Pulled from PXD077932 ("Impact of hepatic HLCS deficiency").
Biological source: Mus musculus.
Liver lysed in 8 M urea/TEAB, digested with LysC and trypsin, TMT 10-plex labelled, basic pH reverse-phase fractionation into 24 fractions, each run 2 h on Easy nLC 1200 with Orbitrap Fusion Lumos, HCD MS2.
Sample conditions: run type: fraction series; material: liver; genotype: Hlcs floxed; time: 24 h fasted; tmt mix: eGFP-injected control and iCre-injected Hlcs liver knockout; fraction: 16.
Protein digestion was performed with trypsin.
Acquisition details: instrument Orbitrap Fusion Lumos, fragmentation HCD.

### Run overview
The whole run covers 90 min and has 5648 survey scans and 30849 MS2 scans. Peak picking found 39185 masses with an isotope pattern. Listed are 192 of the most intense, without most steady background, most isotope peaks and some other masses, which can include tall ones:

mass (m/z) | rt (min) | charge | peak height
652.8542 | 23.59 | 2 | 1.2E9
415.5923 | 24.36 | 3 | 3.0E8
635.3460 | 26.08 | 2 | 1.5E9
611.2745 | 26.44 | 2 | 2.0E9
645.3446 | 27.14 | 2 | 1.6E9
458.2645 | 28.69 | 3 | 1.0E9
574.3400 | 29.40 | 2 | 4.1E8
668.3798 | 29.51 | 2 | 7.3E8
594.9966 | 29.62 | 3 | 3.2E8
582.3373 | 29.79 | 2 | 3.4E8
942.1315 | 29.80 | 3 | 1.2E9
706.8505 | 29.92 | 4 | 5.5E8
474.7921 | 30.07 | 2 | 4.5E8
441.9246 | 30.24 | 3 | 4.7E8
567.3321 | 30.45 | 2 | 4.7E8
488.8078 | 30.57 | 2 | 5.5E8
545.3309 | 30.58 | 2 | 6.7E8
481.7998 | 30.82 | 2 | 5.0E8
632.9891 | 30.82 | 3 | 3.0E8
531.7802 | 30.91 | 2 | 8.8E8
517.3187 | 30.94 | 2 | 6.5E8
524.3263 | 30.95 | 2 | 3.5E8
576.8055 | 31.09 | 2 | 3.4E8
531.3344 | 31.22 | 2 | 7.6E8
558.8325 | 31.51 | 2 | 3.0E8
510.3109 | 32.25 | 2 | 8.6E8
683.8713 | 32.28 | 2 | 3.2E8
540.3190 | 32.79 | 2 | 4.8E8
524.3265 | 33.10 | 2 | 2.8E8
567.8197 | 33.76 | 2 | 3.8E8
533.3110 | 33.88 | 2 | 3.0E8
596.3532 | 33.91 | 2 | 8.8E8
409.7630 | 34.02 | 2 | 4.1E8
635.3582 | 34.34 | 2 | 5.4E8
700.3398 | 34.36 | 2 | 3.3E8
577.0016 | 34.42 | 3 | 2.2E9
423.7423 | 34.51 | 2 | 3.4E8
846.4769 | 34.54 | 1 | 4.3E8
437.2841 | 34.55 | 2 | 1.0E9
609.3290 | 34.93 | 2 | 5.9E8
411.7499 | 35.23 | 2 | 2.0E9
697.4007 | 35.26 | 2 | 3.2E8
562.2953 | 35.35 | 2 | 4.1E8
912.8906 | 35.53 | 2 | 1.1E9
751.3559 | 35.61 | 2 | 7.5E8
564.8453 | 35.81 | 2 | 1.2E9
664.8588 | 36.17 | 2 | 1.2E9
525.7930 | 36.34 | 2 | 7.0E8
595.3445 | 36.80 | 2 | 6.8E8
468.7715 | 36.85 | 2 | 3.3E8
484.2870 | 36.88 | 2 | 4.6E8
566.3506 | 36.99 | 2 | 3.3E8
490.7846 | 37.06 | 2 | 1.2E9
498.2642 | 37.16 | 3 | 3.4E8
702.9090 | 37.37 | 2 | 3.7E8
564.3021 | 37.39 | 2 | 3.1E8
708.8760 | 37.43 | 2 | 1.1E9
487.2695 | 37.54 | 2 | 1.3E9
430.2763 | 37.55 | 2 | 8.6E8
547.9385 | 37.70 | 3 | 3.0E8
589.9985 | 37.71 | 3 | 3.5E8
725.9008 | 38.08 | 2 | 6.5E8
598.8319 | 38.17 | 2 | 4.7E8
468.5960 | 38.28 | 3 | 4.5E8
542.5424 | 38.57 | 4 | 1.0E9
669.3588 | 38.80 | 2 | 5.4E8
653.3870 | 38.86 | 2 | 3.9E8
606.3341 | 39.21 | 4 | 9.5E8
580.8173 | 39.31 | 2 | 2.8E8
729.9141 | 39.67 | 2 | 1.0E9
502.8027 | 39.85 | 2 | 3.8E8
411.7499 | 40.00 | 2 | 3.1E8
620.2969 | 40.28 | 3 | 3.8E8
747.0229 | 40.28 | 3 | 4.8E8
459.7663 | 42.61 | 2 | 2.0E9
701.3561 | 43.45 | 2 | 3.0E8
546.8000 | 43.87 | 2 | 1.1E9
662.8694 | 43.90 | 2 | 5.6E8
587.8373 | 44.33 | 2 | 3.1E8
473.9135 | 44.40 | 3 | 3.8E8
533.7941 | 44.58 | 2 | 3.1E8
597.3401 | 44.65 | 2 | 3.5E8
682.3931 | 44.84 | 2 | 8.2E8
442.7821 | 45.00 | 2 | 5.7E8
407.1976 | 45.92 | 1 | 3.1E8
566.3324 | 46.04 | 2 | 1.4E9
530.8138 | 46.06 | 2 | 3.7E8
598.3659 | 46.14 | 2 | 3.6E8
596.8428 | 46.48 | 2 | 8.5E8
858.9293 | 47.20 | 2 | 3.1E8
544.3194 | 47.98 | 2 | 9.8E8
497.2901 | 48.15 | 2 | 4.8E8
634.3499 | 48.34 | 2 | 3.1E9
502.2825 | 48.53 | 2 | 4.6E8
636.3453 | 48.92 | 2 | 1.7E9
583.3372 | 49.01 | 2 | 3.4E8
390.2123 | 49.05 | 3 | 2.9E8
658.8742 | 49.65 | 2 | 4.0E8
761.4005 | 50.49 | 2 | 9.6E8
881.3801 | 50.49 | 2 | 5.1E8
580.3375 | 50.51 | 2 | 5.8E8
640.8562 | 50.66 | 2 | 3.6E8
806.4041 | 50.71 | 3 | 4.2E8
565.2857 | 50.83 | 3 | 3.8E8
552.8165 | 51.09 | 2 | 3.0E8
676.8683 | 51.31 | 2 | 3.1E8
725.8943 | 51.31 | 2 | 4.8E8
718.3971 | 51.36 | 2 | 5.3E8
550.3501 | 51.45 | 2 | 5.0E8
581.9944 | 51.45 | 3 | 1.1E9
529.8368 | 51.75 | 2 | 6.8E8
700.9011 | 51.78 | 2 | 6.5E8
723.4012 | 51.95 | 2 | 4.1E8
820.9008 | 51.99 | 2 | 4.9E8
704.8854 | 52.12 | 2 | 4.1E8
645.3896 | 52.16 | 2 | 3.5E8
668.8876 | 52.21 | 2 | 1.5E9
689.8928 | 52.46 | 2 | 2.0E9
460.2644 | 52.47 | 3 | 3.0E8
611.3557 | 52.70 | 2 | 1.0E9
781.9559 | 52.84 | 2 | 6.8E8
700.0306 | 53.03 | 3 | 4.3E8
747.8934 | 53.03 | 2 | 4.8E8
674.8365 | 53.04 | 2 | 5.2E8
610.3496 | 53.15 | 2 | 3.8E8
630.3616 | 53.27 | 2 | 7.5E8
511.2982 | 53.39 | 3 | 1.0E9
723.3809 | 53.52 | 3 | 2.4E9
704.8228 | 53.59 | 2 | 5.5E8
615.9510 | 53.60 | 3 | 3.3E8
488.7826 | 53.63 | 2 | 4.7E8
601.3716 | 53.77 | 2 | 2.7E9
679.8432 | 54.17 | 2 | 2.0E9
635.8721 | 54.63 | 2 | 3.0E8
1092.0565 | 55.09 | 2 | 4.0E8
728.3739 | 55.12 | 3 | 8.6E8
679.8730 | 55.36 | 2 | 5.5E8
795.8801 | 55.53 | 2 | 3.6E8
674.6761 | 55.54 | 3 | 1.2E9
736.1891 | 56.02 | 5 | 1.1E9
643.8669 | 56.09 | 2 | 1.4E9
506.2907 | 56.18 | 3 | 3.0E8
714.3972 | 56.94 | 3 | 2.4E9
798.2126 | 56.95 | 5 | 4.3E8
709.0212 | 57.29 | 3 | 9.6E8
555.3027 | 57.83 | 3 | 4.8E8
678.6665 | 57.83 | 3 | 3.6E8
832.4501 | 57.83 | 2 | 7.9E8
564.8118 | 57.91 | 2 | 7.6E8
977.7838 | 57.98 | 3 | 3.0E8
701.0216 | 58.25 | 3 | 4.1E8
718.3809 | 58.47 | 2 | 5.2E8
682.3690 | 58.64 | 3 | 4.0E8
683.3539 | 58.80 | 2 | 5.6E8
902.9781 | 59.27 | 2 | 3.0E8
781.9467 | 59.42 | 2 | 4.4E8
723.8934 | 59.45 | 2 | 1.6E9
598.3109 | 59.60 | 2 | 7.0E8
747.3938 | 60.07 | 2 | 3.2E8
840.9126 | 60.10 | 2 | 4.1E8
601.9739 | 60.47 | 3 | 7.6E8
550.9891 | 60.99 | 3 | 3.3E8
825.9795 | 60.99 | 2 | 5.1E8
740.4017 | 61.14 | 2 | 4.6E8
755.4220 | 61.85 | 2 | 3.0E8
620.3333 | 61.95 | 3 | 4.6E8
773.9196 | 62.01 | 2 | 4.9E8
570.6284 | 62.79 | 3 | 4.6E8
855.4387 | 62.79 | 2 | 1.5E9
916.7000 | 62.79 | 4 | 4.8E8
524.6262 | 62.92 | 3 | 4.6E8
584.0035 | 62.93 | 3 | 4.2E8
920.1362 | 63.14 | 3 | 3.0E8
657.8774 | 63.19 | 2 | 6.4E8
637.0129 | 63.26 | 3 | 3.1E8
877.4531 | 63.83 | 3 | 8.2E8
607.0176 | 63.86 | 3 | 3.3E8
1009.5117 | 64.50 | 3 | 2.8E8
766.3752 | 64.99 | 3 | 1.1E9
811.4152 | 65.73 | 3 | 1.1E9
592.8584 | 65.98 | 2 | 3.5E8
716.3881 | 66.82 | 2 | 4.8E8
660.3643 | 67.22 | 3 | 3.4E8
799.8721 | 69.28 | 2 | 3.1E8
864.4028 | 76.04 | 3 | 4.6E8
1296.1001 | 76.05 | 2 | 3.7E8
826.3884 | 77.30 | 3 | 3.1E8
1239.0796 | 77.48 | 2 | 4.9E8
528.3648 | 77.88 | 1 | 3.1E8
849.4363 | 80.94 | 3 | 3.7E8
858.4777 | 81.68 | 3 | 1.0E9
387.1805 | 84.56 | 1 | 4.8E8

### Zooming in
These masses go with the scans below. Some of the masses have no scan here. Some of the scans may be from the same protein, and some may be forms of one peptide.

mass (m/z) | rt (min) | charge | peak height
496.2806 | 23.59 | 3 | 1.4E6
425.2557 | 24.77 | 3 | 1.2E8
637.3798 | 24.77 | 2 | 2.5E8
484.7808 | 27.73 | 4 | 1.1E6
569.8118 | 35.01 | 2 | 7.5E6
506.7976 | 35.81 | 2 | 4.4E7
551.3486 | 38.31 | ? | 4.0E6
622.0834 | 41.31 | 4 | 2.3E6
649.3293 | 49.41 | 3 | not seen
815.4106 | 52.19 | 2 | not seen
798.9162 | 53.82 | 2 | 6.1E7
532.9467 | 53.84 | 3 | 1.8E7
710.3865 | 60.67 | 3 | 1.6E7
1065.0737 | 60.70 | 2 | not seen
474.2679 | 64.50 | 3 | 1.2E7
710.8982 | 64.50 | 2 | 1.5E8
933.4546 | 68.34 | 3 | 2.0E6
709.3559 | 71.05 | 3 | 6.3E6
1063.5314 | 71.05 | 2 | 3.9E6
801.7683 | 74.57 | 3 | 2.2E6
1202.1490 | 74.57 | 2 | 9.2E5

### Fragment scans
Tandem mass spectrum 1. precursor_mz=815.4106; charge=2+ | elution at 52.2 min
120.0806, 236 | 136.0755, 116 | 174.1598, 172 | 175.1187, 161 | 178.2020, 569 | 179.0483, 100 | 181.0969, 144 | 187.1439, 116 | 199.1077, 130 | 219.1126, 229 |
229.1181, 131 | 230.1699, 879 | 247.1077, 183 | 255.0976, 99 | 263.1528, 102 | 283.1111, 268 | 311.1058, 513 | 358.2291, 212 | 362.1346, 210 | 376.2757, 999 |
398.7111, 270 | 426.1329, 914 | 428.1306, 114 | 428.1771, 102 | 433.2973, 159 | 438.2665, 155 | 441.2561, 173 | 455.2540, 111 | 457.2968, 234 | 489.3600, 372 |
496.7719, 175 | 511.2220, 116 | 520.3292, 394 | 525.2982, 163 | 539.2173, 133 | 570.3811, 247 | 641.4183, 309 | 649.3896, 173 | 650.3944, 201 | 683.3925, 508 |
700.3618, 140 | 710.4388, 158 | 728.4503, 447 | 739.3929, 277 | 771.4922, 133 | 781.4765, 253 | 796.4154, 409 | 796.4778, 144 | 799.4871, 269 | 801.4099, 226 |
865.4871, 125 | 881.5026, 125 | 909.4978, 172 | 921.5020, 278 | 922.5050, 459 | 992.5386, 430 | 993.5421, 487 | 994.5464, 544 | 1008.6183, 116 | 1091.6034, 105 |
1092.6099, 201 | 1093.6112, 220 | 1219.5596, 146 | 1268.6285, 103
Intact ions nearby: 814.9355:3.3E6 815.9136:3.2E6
Peak labels: y1 +K[+229.1629] at 376.2757; y2 +L at 489.3600; y3 +C[+57.0215] at 649.3896; y6 +GSQ at 921.5020; y7 +A at 992.5386; y7^2 at 496.7719; y8 +V at 1091.6034; b2 +M[+15.9949]Y at 311.1058; b3 +D at 426.1329; b4 +L at 539.2173; b2-CH4SO at 247.1077; b3-CH4SO at 362.1346; a2 at 283.1111; a4 at 511.2220; imm(Y) at 136.0755; cleaved tag at 230.1699; y7 iso1 at 993.5421; y7 iso2 at 994.5464
Candidate: M[+15.9949]YDLVAGSQC[+57.0215]LK[+229.1629]
Confidence: secure, 99%

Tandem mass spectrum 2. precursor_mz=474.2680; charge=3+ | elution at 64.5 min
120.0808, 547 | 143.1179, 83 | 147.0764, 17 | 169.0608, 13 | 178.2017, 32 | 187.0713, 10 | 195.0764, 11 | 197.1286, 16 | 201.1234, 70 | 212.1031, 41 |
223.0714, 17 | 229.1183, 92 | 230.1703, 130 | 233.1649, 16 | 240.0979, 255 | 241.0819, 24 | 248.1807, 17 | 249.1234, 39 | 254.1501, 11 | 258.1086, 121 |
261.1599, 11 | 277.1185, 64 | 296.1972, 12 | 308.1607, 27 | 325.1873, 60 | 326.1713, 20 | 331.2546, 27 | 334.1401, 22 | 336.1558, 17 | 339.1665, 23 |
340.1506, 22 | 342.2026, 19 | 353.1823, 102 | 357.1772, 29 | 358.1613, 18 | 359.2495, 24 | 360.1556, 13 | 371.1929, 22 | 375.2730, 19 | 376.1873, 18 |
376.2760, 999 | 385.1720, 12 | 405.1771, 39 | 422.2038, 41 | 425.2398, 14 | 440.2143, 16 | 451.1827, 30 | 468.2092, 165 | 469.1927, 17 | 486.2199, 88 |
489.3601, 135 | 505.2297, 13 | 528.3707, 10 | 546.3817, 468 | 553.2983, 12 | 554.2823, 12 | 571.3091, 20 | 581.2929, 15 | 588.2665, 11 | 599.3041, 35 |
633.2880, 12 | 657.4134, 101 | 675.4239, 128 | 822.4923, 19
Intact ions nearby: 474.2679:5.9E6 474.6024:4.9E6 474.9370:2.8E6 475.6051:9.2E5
Peak labels: y1 +K[+229.1629] at 376.2760; y2 +I at 489.3601; y3 +G at 546.3817; y4 +E at 675.4239; y5 +F at 822.4923; b2 +EQ at 258.1086; b3 +I at 371.1929; b4 +D at 486.2199; b5 +I at 599.3041; y1-NH3 at 359.2495; y3-H2O at 528.3707; y4-H2O at 657.4134; b2-H2O at 240.0979; b2-NH3 at 241.0819; b3-H2O at 353.1823; b4-H2O at 468.2092; b4-NH3 at 469.1927; b5-H2O at 581.2929; a5 at 571.3091; int(EG-H2O) at 169.0608; int(EG) at 187.0713; int(ID-CO) at 201.1234; int(ID) at 229.1183; int(IF-CO) at 233.1649; int(FE-CO) at 249.1234; int(IF) at 261.1599; int(FE) at 277.1185; int(FEG) at 334.1401; int(IDI) at 342.2026; int(QID) at 357.1772; int(DIF) at 376.1873; int(DIFE) at 505.2297; imm(F) at 120.0808; cleaved tag at 230.1703
Candidate: EQIDIFEGIK[+229.1629]
Confidence: secure, 99%

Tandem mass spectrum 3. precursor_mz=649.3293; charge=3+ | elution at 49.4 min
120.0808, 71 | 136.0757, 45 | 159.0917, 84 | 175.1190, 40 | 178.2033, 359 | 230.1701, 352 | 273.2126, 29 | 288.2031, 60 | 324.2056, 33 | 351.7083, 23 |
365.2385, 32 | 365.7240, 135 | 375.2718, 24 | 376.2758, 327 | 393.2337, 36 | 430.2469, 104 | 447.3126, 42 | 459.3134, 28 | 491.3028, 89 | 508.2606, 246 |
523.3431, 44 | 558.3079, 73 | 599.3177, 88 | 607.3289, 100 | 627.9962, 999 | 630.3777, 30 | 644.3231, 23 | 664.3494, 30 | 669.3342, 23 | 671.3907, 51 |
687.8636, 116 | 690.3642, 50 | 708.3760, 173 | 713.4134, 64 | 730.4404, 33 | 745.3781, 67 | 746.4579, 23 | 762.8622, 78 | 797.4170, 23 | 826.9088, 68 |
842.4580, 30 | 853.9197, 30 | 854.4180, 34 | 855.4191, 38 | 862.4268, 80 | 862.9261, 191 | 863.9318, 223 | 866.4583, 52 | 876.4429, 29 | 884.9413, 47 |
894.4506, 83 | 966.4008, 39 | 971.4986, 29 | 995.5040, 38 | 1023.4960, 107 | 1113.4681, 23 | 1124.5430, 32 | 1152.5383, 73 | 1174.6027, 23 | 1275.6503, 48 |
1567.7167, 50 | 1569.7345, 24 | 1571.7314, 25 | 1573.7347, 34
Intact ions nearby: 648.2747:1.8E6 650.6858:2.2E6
Peak labels: y1 +K[+229.1629] at 376.2758; y2 +D at 491.3028; y3^2 +R at 324.2056; b1 +[+229.1629]-Y at 393.2337; b2 +D at 508.2606; b3 +V at 607.3289; b4 +T at 708.3760; b5 +W at 894.4506; b6 +E at 1023.4960; b7 +E at 1152.5383; y3-NH3 at 630.3777; y4-CH4SO at 730.4404; y7-CH4SO at 1174.6027; y8-CH4SO at 1275.6503; b4-H2O at 690.3642; b5-H2O at 876.4429; a1 at 365.2385; a5 at 866.4583; a6 at 995.5040; a7 at 1124.5430; prec-CH4SO^3 at 627.9962; imm(Y) at 136.0757; imm(W) at 159.0917; cleaved tag at 230.1701
Candidate: [+229.1629]-YDVTWEEM[+15.9949]RDK[+229.1629]
Confidence: secure, 99%

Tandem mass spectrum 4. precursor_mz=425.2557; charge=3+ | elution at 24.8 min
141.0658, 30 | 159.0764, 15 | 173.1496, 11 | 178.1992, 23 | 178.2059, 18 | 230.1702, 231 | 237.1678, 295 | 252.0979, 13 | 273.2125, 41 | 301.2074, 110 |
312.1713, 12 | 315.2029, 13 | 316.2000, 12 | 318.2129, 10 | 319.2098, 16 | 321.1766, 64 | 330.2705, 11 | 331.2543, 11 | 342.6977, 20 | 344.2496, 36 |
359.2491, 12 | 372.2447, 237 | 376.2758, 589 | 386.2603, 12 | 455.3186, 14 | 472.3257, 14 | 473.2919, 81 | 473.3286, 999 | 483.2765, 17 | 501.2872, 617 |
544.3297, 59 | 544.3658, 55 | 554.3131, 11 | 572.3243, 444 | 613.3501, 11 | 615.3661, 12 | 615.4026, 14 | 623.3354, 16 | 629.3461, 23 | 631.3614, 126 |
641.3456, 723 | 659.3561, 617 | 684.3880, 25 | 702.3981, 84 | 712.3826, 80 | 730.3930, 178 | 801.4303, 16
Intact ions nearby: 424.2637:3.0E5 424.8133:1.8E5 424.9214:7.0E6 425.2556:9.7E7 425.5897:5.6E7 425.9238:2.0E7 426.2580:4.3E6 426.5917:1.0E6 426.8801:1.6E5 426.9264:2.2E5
Peak labels: y1 +K[+229.1629] at 376.2758; y2 +P at 473.3286; y2^2 at 237.1678; b1 +[+229.1629]-A at 301.2074; b4 +QPS at 613.3501; b6 +TS at 801.4303; y1-NH3 at 359.2491; y2-H2O at 455.3186; a1 at 273.2125; cleaved tag at 230.1702
Candidate: [+229.1629]-AQPSTSPK[+229.1629]
Confidence: probable, 90%

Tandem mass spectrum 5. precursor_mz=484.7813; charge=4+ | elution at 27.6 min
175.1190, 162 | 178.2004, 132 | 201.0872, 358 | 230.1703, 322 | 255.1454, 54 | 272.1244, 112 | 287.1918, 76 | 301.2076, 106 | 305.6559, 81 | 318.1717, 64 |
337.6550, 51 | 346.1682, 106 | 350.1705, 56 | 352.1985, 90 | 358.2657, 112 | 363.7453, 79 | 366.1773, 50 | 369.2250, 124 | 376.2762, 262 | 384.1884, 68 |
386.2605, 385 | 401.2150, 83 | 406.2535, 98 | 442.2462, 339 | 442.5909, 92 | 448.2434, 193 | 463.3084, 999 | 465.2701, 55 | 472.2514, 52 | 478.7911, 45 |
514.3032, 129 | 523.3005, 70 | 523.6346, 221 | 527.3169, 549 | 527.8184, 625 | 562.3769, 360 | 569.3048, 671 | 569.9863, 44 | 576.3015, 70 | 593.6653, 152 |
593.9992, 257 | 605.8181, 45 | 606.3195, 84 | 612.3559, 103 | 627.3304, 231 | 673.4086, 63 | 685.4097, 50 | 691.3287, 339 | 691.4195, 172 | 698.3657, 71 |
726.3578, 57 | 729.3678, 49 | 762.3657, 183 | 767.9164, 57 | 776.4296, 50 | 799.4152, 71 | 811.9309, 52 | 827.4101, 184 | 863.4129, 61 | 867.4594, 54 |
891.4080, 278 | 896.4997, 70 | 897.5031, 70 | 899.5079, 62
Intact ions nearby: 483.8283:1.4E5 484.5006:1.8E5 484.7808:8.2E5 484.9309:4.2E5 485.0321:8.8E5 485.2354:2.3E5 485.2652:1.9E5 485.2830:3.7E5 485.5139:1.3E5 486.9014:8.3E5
Peak labels: y1 +R at 175.1190; y3 +PP at 369.2250; y4^2 +K[+229.1629] at 363.7453; y6^2 +TE at 478.7911; y7^2 +P at 527.3169; b1 +[+229.1629]-G at 287.1918; b2 +V at 386.2605; b4 +PE at 612.3559; b6^2 +RD at 442.2462; b9^2 +PTE at 605.8181; b10^3 +K[+229.1629] at 523.3005; y2-NH3 at 255.1454; y3-NH3 at 352.1985; a2 at 358.2657; int(PTEK[+229.1629]) at 685.4097; cleaved tag at 230.1703; y7^2 iso1 at 527.8184
Candidate: [+229.1629]-GVPERDPTEK[+229.1629]PPR
Confidence: secure, 99%

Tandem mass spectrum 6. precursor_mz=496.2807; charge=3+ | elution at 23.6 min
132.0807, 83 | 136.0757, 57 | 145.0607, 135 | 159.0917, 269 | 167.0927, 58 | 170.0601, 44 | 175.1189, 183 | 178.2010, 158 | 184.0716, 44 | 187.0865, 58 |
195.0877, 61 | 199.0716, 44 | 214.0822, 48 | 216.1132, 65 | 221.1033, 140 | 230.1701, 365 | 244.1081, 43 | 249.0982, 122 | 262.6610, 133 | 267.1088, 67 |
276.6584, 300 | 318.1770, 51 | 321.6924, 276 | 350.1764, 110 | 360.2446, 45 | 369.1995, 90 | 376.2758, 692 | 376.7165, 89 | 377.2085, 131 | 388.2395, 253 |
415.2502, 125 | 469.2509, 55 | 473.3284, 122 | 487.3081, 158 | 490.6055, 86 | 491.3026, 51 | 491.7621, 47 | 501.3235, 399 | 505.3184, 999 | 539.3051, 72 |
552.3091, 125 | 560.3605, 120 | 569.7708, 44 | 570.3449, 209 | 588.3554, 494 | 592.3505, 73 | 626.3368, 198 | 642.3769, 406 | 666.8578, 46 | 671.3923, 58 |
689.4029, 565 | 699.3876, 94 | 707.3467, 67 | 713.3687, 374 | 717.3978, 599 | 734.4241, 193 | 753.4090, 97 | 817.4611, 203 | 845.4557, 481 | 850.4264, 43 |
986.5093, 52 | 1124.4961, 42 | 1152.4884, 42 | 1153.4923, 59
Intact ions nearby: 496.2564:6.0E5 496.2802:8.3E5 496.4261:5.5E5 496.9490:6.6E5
Peak labels: y1 +K[+229.1629] at 376.2758; y2 +E at 505.3184; y3 +H at 642.3769; y3^2 at 321.6924; y6 +SEQ at 986.5093; b2 +[+229.1629]-GT at 388.2395; b3 +L at 501.3235; b4 +S at 588.3554; b5 +E at 717.3978; b6 +Q at 845.4557; b7^2 +H at 491.7621; y2-H2O at 487.3081; y4-NH3 at 753.4090; y4-H2O^2 at 376.7165; y4-NH3^2 at 377.2085; b4-H2O at 570.3449; b5-H2O at 699.3876; a2 at 360.2446; a3 at 473.3284; a4 at 560.3605; a5 at 689.4029; a6 at 817.4611; prec-NH3^3 at 490.6055; int(HE-H2O) at 249.0982; int(HE) at 267.1088; cleaved tag at 230.1701
Candidate: [+229.1629]-GTLSEQHEK[+229.1629]
Confidence: secure, 99%

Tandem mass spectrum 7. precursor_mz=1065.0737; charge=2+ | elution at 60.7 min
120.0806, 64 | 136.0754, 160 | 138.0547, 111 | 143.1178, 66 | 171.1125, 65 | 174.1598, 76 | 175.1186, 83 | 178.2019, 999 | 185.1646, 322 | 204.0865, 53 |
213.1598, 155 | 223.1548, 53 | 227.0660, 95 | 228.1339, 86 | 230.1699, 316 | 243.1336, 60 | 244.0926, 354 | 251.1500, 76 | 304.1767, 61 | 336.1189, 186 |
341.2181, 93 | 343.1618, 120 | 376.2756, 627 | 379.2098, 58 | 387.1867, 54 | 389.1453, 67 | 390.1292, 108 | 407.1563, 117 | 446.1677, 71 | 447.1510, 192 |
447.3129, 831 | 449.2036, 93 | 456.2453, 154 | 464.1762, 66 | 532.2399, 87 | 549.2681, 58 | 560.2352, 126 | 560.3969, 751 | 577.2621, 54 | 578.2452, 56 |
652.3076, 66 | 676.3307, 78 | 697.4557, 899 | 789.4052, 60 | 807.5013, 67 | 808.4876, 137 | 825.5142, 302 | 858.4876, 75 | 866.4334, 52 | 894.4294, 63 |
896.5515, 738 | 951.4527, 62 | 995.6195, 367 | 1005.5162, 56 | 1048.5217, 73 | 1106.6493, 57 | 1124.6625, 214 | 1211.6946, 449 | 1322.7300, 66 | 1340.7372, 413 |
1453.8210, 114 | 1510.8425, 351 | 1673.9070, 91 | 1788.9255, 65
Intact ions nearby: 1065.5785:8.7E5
Peak labels: y1 +K[+229.1629] at 376.2756; y2 +A at 447.3129; y3 +L at 560.3969; y4 +H at 697.4557; y5 +Q at 825.5142; y6 +A at 896.5515; y7 +V at 995.6195; y8 +E at 1124.6625; y9 +S at 1211.6946; y10 +E at 1340.7372; y11 +L at 1453.8210; y12 +G at 1510.8425; y13 +Y at 1673.9070; y14 +D at 1788.9255; b2 +LV at 213.1598; b3 +Q at 341.2181; b4 +D at 456.2453; b6 +YG at 676.3307; y5-NH3 at 808.4876; y8-H2O at 1106.6493; y10-H2O at 1322.7300; a2 at 185.1646; int(GL-CO) at 143.1178; int(GL) at 171.1125; int(HL-CO) at 223.1548; int(VQ) at 228.1339; int(LE) at 243.1336; int(QD) at 244.0926; int(HL) at 251.1500; int(DYG) at 336.1189; int(VQD) at 343.1618; int(QHL) at 379.2098; int(GLES) at 387.1867; int(QDY) at 407.1563; int(DYGL) at 449.2036; int(QDYG) at 464.1762; imm(Y) at 136.0754; cleaved tag at 230.1699
Candidate: LVQDYGLESEVAQHLAK[+229.1629]
Confidence: secure, 99%

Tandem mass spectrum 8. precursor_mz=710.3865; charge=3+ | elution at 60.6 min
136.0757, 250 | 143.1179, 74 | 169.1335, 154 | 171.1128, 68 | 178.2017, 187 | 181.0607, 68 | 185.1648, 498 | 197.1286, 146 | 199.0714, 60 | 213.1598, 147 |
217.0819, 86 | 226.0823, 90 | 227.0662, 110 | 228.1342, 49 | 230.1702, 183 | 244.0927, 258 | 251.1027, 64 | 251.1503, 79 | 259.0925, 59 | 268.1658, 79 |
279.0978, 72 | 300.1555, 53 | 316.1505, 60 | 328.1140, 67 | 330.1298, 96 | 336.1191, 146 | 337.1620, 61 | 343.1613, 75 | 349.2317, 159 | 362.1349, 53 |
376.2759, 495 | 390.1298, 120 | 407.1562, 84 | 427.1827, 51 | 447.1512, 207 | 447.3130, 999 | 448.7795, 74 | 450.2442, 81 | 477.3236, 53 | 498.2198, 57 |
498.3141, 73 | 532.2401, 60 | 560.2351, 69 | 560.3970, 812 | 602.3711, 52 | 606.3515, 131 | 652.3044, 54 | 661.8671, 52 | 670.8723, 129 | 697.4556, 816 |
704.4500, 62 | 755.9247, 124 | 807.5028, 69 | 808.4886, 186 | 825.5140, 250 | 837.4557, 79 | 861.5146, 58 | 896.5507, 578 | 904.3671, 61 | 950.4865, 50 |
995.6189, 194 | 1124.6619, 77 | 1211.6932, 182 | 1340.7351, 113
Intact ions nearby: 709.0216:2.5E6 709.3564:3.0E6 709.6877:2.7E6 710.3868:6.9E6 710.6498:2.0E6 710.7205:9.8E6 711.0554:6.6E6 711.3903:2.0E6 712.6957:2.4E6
Same neutral mass as scan 7, in a different charge state and at about the same time. Recurring here: that scan's y3, y4, y5, y6, y7, y8, y9 and y10.
Peak labels: y1 +K[+229.1629] at 376.2759; y2 +A at 447.3130; y3 +L at 560.3970; y4 +H at 697.4556; y4^2 at 349.2317; y5 +Q at 825.5140; y6 +A at 896.5507; y6^2 at 448.7795; y7 +V at 995.6189; y7^2 at 498.3141; y8 +E at 1124.6619; y9 +S at 1211.6932; y9^2 at 606.3515; y10 +E at 1340.7351; y10^2 at 670.8723; y12^2 +GL at 755.9247; y13^2 +Y at 837.4557; b2 +LV at 213.1598; y5-NH3 at 808.4886; y10-H2O^2 at 661.8671; y15-NH3^2 at 950.4865; a2 at 185.1648; int(GL-CO) at 143.1179; int(GL) at 171.1128; int(ES-H2O) at 199.0714; int(ES) at 217.0819; int(VQ) at 228.1342; int(QD) at 244.0927; int(DY-CO) at 251.1027; int(HL) at 251.1503; int(DY) at 279.0978; int(GLE) at 300.1555; int(SEV) at 316.1505; int(DYG) at 336.1191; int(AQH) at 337.1620; int(VQD) at 343.1613; int(QDY) at 407.1562; int(AQHL) at 450.2442; imm(Y) at 136.0757; cleaved tag at 230.1702
Candidate: LVQDYGLESEVAQHLAK[+229.1629]
Confidence: secure, 99%

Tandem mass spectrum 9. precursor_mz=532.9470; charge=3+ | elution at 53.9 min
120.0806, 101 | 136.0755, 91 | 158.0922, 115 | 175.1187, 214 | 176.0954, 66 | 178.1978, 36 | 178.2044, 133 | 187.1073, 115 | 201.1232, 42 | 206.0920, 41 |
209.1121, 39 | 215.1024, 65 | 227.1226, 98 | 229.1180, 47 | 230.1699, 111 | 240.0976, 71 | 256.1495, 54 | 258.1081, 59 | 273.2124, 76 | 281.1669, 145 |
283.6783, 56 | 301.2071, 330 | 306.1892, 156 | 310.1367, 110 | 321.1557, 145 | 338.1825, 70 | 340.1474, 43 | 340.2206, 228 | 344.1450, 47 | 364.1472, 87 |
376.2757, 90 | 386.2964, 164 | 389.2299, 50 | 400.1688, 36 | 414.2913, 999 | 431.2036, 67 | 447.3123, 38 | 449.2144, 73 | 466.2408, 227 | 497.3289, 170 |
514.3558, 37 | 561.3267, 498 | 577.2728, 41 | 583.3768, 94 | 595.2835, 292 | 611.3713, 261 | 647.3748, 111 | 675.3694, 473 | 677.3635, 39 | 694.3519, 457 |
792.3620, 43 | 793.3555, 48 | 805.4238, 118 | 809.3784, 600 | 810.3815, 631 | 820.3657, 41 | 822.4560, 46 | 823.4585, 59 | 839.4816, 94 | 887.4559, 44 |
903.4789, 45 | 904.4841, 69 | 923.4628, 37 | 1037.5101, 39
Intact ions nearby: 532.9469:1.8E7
Peak labels: y1 +R at 175.1187; y2 +Y at 338.1825; y3 +Q at 466.2408; y4 +E at 595.2835; y5 +V at 694.3519; y6 +D at 809.3784; b1 +[+229.1629]-A at 301.2071; b2 +I at 414.2913; b3 +M[+15.9949] at 561.3267; b4 +N at 675.3694; b6 +LD at 903.4789; y1-NH3 at 158.0922; y2-NH3 at 321.1557; y3-NH3 at 449.2144; y4-H2O at 577.2728; b3-CH4SO at 497.3289; b4-CH4SO at 611.3713; b6-CH4SO at 839.4816; a1 at 273.2124; a2 at 386.2964; a4 at 647.3748; int(DV-CO) at 187.1073; int(LD-CO) at 201.1232; int(DV) at 215.1024; int(LD) at 229.1180; int(EQ-H2O) at 240.0976; int(EQ) at 258.1081; int(DVE) at 344.1450; imm(Y) at 136.0755; cleaved tag at 230.1699; y6 iso1 at 810.3815
Candidate: [+229.1629]-AIM[+15.9949]NLDVEQYR
Confidence: secure, 99%

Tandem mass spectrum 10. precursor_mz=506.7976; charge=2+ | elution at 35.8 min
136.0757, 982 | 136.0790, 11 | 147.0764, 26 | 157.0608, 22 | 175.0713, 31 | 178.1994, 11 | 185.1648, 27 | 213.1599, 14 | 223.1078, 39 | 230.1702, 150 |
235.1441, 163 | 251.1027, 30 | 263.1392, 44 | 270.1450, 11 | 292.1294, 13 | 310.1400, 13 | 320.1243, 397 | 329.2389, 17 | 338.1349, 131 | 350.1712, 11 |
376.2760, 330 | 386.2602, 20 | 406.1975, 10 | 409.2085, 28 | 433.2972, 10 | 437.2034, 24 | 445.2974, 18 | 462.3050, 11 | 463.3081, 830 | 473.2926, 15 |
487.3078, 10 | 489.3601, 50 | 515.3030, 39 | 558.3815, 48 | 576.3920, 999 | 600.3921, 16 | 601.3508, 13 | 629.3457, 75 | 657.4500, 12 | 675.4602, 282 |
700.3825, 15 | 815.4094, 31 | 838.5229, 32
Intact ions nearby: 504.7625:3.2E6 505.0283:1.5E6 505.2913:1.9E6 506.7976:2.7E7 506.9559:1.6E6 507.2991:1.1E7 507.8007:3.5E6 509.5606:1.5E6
Peak labels: y1 +K[+229.1629] at 376.2760; y2 +S at 463.3081; y3 +L at 576.3920; y4 +V at 675.4602; y5 +Y at 838.5229; b2 +SS at 175.0713; b3 +Y at 338.1349; b4 +V at 437.2034; y2-H2O at 445.2974; y3-H2O at 558.3815; y4-H2O at 657.4500; b2-H2O at 157.0608; b3-H2O at 320.1243; a2 at 147.0764; a3 at 310.1400; a4 at 409.2085; int(VL-CO) at 185.1648; int(VL) at 213.1599; int(SY-CO) at 223.1078; int(YV-CO) at 235.1441; int(SY) at 251.1027; int(YV) at 263.1392; int(SYV) at 350.1712; imm(Y) at 136.0757; cleaved tag at 230.1702
Candidate: SSYVLSK[+229.1629]
Confidence: secure, 98%

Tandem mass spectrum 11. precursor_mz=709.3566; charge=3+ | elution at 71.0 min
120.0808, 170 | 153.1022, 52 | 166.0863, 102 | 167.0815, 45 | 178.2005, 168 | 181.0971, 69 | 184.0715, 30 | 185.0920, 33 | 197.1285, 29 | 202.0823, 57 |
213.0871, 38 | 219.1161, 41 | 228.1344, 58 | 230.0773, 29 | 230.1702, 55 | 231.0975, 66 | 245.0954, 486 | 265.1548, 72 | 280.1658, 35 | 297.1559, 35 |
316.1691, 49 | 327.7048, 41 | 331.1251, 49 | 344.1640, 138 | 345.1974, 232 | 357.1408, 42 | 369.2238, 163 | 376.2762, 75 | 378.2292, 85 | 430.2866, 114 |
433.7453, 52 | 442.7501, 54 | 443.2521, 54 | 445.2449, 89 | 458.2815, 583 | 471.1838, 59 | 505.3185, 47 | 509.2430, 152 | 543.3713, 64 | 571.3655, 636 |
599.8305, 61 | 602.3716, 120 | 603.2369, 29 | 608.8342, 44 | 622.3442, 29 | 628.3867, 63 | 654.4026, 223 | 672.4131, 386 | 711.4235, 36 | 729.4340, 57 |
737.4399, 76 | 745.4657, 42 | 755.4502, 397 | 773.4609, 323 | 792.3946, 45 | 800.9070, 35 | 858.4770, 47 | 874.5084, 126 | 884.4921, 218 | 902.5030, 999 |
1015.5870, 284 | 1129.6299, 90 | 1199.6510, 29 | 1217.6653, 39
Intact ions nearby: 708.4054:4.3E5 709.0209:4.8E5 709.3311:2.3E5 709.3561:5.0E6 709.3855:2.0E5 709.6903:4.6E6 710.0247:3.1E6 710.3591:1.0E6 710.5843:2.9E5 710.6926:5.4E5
Peak labels: y1 +F at 166.0863; y2 +V at 265.1548; y4 +PM[+15.9949] at 509.2430; b1 +[+229.1629]-D at 345.1974; b2 +I at 458.2815; b3 +I at 571.3655; b4 +T at 672.4131; b5 +T at 773.4609; b6 +E at 902.5030; b7 +L at 1015.5870; b8 +N at 1129.6299; y4-CH4SO at 445.2449; b4-H2O at 654.4026; b5-H2O at 755.4502; b6-H2O at 884.4921; a2 at 430.2866; a3 at 543.3713; a5 at 745.4657; a6 at 874.5084; int(NS-H2O) at 184.0715; int(NS) at 202.0823; int(TE-H2O) at 213.0871; int(LN) at 228.1344; int(DN) at 230.0773; int(TE) at 231.0975; int(PM[+15.9949]) at 245.0954; int(TDN) at 331.1251; int(PM[+15.9949]V) at 344.1640; imm(F) at 120.0808; cleaved tag at 230.1702
Candidate: [+229.1629]-DIITTELNSATDNPM[+15.9949]VF
Confidence: probable, 95%

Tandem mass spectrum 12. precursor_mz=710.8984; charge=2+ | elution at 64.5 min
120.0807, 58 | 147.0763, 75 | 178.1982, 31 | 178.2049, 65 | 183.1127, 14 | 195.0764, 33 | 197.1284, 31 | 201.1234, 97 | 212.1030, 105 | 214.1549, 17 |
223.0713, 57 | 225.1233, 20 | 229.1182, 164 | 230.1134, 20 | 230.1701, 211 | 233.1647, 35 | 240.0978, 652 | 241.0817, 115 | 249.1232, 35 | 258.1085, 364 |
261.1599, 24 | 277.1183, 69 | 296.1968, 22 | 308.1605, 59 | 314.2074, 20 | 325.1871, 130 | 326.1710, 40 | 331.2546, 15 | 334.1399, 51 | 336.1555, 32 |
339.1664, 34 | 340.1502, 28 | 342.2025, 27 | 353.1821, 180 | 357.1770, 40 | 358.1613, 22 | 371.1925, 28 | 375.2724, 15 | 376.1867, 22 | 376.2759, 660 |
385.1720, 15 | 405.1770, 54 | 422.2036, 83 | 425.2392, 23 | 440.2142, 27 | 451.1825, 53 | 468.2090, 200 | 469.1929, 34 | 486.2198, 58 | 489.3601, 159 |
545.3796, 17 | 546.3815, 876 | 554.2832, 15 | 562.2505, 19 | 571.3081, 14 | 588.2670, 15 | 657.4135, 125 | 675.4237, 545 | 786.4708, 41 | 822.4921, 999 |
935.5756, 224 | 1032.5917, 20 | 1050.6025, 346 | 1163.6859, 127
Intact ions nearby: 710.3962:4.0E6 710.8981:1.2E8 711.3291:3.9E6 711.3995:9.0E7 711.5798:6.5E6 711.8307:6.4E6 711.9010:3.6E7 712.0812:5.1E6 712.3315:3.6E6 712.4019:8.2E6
Same neutral mass as scan 2, at another charge and at about the same time. Recurring here: that scan's b2, b3, b4, y1, y2, y3, y4 and y5.
Peak labels: y1 +K[+229.1629] at 376.2759; y2 +I at 489.3601; y3 +G at 546.3815; y4 +E at 675.4237; y5 +F at 822.4921; y6 +I at 935.5756; y7 +D at 1050.6025; y8 +I at 1163.6859; b2 +EQ at 258.1085; b3 +I at 371.1925; b4 +D at 486.2198; y4-H2O at 657.4135; y7-H2O at 1032.5917; b2-H2O at 240.0978; b2-NH3 at 241.0817; b3-H2O at 353.1821; b4-H2O at 468.2090; b4-NH3 at 469.1929; a2 at 230.1134; int(ID-CO) at 201.1234; int(ID) at 229.1182; int(IF-CO) at 233.1647; int(FE-CO) at 249.1232; int(IF) at 261.1599; int(FE) at 277.1183; int(FEG) at 334.1399; int(IDI) at 342.2025; int(QID) at 357.1770; int(DIF) at 376.1867; imm(F) at 120.0807; cleaved tag at 230.1701
Candidate: EQIDIFEGIK[+229.1629]
Confidence: secure, 99%

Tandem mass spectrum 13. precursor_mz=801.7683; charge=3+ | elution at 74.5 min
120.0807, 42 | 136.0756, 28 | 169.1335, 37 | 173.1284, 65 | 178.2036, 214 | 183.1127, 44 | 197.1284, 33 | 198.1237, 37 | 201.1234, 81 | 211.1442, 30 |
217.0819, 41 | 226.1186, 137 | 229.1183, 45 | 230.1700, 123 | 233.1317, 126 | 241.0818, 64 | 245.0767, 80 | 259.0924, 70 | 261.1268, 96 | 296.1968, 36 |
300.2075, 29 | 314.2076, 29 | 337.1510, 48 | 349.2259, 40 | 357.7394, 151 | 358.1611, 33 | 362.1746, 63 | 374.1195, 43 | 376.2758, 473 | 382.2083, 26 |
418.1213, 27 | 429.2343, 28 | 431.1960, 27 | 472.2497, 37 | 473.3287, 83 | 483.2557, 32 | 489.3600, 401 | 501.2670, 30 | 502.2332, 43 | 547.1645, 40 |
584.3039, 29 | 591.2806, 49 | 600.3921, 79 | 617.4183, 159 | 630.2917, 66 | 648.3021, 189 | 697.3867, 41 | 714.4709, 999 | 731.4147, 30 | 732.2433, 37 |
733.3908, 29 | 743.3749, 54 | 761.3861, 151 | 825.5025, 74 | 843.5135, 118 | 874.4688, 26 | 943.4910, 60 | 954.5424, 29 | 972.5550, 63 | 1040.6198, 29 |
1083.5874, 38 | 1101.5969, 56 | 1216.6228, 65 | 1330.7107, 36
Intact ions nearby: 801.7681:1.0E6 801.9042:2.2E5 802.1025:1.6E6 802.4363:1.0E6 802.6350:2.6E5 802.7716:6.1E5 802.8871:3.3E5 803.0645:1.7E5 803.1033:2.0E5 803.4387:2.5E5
Peak labels: y1 +K[+229.1629] at 376.2758; y2 +L at 489.3600; y3 +Q at 617.4183; y4 +P at 714.4709; y4^2 at 357.7394; y5 +E at 843.5135; y6 +E at 972.5550; y7 +E at 1101.5969; y8 +D at 1216.6228; b2 +M[+15.9949]I at 261.1268; b3 +T at 362.1746; b6 +SAA at 591.2806; b7 +G at 648.3021; b8 +I at 761.3861; b9 +I at 874.4688; y3-NH3 at 600.3921; y4-NH3^2 at 349.2259; y5-H2O at 825.5025; y6-H2O at 954.5424; y7-H2O at 1083.5874; b2-CH4SO at 197.1284; b4-H2O at 431.1960; b5-H2O at 502.2332; b7-CH4SO at 584.3039; b7-H2O at 630.2917; b8-CH4SO at 697.3867; b8-H2O at 743.3749; b10-H2O at 943.4910; a2 at 233.1317; a8 at 733.3908; int(IS-CO) at 173.1284; int(IS-H2O) at 183.1127; int(PQ-CO) at 198.1237; int(IS) at 201.1234; int(DE-CO) at 217.0819; int(PQ) at 226.1186; int(LD) at 229.1183; int(EE-H2O) at 241.0818; int(DE) at 245.0767; int(EE) at 259.0924; int(IIS-H2O) at 296.1968; int(IIS) at 314.2076; int(LDE) at 358.1611; int(DEE) at 374.1195; int(SLLD) at 429.2343; cleaved tag at 230.1700
Candidate: M[+15.9949]ITSAAGIISLLDEEEPQLK[+229.1629]
Confidence: secure, 99%

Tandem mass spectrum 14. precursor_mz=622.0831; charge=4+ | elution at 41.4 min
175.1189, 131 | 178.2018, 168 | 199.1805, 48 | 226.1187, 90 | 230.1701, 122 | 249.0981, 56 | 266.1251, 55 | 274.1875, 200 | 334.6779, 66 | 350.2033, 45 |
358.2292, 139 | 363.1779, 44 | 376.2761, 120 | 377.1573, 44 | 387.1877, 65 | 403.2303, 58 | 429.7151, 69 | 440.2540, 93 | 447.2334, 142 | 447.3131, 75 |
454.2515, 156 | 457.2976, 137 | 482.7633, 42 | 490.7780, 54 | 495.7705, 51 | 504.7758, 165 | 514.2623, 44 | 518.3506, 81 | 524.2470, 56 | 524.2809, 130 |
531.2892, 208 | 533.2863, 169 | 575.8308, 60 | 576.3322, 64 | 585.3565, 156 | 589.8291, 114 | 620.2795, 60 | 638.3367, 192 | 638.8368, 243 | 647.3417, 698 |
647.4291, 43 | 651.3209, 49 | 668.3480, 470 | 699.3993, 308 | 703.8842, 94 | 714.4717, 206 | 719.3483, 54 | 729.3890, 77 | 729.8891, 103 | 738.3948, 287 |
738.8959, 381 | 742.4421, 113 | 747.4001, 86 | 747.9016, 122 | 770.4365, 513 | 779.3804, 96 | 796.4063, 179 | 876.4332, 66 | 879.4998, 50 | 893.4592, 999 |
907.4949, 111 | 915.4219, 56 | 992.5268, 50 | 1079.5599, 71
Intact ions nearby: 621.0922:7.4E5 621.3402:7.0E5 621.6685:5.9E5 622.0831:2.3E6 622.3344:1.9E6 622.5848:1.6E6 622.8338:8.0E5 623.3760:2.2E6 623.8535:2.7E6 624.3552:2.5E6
Peak labels: y1 +R at 175.1189; y2 +V at 274.1875; y3 +E at 403.2303; y4 +Q at 531.2892; y5 +H at 668.3480; y5^2 at 334.6779; y6 +Q at 796.4063; y7 +P at 893.4592; y7^2 at 447.2334; y8 +V at 992.5268; y9 +S at 1079.5599; b1 +[+229.1629]-Q at 358.2292; b2 +V at 457.2976; b3 +Q at 585.3565; b4 +N at 699.3993; b5 +A at 770.4365; b6 +H at 907.4949; b6^2 at 454.2515; b7^2 +T at 504.7758; b8^2 +G at 533.2863; b9^2 +L at 589.8291; b10^2 +D at 647.3417; b11^2 +L at 703.8842; b12^2 +S at 747.4001; y4-NH3 at 514.2623; y5-NH3 at 651.3209; y6-NH3 at 779.3804; y7-NH3 at 876.4332; b7-H2O^2 at 495.7705; b8-H2O^2 at 524.2809; b10-H2O^2 at 638.3367; b12-H2O^2 at 738.3948; a5 at 742.4421; a6 at 879.4998; int(PQ) at 226.1187; int(QH) at 266.1251; int(PQH) at 363.1779; int(TGLD) at 387.1877; int(PQHQE) at 620.2795; int(PQHQEV) at 719.3483; cleaved tag at 230.1701; b10-H2O^2 iso1 at 638.8368; b12-H2O^2 iso1 at 738.8959; b12^2 iso1 at 747.9016
Candidate: [+229.1629]-QVQNAHTGLDLSVPQHQEVR
Confidence: secure, 99%

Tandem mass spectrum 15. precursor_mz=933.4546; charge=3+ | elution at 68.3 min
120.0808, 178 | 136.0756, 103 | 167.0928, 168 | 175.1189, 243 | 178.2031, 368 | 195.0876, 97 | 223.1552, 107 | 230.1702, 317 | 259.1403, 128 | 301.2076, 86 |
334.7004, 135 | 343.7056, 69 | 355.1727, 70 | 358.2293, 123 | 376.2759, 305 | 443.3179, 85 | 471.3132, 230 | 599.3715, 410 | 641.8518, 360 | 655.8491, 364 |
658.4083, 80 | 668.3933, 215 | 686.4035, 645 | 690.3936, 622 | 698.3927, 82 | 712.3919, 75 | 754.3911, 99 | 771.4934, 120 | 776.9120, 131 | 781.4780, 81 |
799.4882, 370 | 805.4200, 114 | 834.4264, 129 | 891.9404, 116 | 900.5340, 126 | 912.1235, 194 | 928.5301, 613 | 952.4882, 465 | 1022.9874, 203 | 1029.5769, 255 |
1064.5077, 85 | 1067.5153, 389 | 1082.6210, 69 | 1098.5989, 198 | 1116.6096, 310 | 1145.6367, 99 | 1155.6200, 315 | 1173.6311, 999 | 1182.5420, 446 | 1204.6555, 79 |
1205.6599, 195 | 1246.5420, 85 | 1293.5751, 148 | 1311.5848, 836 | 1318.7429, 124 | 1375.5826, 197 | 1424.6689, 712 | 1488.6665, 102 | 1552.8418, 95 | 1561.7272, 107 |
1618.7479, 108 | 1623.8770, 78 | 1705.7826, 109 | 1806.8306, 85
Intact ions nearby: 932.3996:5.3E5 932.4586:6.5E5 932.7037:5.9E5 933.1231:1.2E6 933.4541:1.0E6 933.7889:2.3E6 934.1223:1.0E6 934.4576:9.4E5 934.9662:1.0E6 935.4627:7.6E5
Peak labels: y1 +R at 175.1189; y6 at 754.3911; y10 at 1246.5420; y11 +E at 1375.5826; y12 +L at 1488.6665; b1 +[+229.1629]-A at 301.2076; b2 +G at 358.2293; b3 +L at 471.3132; b4 +Q at 599.3715; b5 +S at 686.4035; b6 +L at 799.4882; b7 +E at 928.5301; b8 +T at 1029.5769; b9 +S at 1116.6096; b10 +G at 1173.6311; b11^2 +H at 655.8491; b12^2 +L at 712.3919; b13^2 +E at 776.9120; b14^2 +D at 834.4264; b15^2 +D at 891.9404; b17^2 +FD at 1022.9874; y2-NH3 at 259.1403; y6-CH4SO at 690.3936; y7-CH4SO at 805.4200; y8-CH4SO at 952.4882; y9-CH4SO at 1067.5153; y10-CH4SO at 1182.5420; y11-CH4SO at 1311.5848; y12-CH4SO at 1424.6689; y13-CH4SO at 1561.7272; y14-CH4SO at 1618.7479; y15-CH4SO at 1705.7826; y16-CH4SO at 1806.8306; b5-H2O at 668.3933; b6-H2O at 781.4780; b9-H2O at 1098.5989; b10-H2O at 1155.6200; a3 at 443.3179; a5 at 658.4083; a6 at 771.4934; a7 at 900.5340; a10 at 1145.6367; prec-CH4SO^3 at 912.1235; int(GH-CO) at 167.0928; int(GH) at 195.0876; imm(F) at 120.0808; cleaved tag at 230.1702
Candidate: [+229.1629]-AGLQSLETSGHLEDDFDM[+15.9949]FALTR
Confidence: secure, 99%

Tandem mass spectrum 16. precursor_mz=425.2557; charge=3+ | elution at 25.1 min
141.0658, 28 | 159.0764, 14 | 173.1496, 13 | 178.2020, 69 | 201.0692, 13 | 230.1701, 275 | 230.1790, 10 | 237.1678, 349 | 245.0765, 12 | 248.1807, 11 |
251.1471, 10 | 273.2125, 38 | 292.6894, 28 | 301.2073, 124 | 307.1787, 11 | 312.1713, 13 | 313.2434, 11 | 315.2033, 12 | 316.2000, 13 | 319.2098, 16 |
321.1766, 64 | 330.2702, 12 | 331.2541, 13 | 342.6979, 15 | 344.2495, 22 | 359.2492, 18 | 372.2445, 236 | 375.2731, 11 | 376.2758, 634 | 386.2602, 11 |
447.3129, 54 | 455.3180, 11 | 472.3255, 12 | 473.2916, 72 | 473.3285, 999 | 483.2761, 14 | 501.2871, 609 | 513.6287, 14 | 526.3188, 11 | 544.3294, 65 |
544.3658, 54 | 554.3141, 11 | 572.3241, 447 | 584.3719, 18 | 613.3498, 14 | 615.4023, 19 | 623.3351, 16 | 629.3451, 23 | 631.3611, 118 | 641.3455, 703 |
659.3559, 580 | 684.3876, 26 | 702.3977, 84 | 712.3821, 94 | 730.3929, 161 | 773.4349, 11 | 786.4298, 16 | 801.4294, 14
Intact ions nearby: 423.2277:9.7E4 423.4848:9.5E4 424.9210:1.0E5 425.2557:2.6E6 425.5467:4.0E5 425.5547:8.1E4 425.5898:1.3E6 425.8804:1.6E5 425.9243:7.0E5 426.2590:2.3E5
Same precursor as scan 4 and at about the same time. Shared peaks include scan 4's b1, b4, b6, y1, y2 and y2^2.
Peak labels: y1 +K[+229.1629] at 376.2758; y2 +P at 473.3285; y2^2 at 237.1678; b1 +[+229.1629]-A at 301.2073; b3 +QP at 526.3188; b4 +S at 613.3498; b6 +TS at 801.4294; y1-NH3 at 359.2492; y2-H2O at 455.3180; a1 at 273.2125; a6 at 773.4349; cleaved tag at 230.1701
Candidate: [+229.1629]-AQPSTSPK[+229.1629]
Confidence: probable, 95%

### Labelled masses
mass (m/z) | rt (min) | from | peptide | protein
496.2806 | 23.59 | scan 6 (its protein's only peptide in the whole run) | [+229.1629]-GTLSEQHEK[+229.1629] | Bicd2 (rests on one peptide)
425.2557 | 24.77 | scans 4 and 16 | [+229.1629]-AQPSTSPK[+229.1629] | Znf622
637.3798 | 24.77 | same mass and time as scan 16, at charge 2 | [+229.1629]-AQPSTSPK[+229.1629] | Znf622
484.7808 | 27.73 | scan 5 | [+229.1629]-GVPERDPTEK[+229.1629]PPR | Znf622
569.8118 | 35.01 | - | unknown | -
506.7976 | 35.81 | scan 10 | SSYVLSK[+229.1629] | Gpd2
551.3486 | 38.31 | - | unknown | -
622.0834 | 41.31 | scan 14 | [+229.1629]-QVQNAHTGLDLSVPQHQEVR | Hs1bp3
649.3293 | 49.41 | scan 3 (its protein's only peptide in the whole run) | [+229.1629]-YDVTWEEM[+15.9949]RDK[+229.1629] | Emc2 (rests on one peptide)
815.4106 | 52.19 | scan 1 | M[+15.9949]YDLVAGSQC[+57.0215]LK[+229.1629] | Gpd2
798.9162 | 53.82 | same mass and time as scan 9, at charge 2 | [+229.1629]-AIM[+15.9949]NLDVEQYR | Gpd2
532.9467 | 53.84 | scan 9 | [+229.1629]-AIM[+15.9949]NLDVEQYR | Gpd2
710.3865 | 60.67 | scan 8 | LVQDYGLESEVAQHLAK[+229.1629] | Gpd2
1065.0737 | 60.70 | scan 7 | LVQDYGLESEVAQHLAK[+229.1629] | Gpd2
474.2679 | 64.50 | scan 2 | EQIDIFEGIK[+229.1629] | Suclg2
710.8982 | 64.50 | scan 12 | EQIDIFEGIK[+229.1629] | Suclg2
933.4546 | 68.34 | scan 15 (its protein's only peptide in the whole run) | [+229.1629]-AGLQSLETSGHLEDDFDM[+15.9949]FALTR | Tom1 (rests on one peptide)
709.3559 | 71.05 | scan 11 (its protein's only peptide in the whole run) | [+229.1629]-DIITTELNSATDNPM[+15.9949]VF | Hal (rests on one peptide)
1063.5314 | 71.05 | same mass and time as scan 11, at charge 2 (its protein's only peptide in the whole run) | [+229.1629]-DIITTELNSATDNPM[+15.9949]VF | Hal (rests on one peptide)
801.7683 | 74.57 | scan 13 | M[+15.9949]ITSAAGIISLLDEEEPQLK[+229.1629] | Psmd1
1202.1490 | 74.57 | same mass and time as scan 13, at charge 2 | M[+15.9949]ITSAAGIISLLDEEEPQLK[+229.1629] | Psmd1

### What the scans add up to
- Scans 1, 7, 8, 9 and 10: 4 peptides of Glycerol-3-phosphate dehydrogenase, mitochondrial (Gpd2, Q64521). These scans cover residues 125-135, 179-197 and 483-499 of its 727 residues.
- Scans 4, 5 and 16: 2 peptides of Cytoplasmic 60S subunit biogenesis factor ZNF622 (Znf622, Q91VY9). These scans cover residues 140-147 and 166-178 of its 476 residues.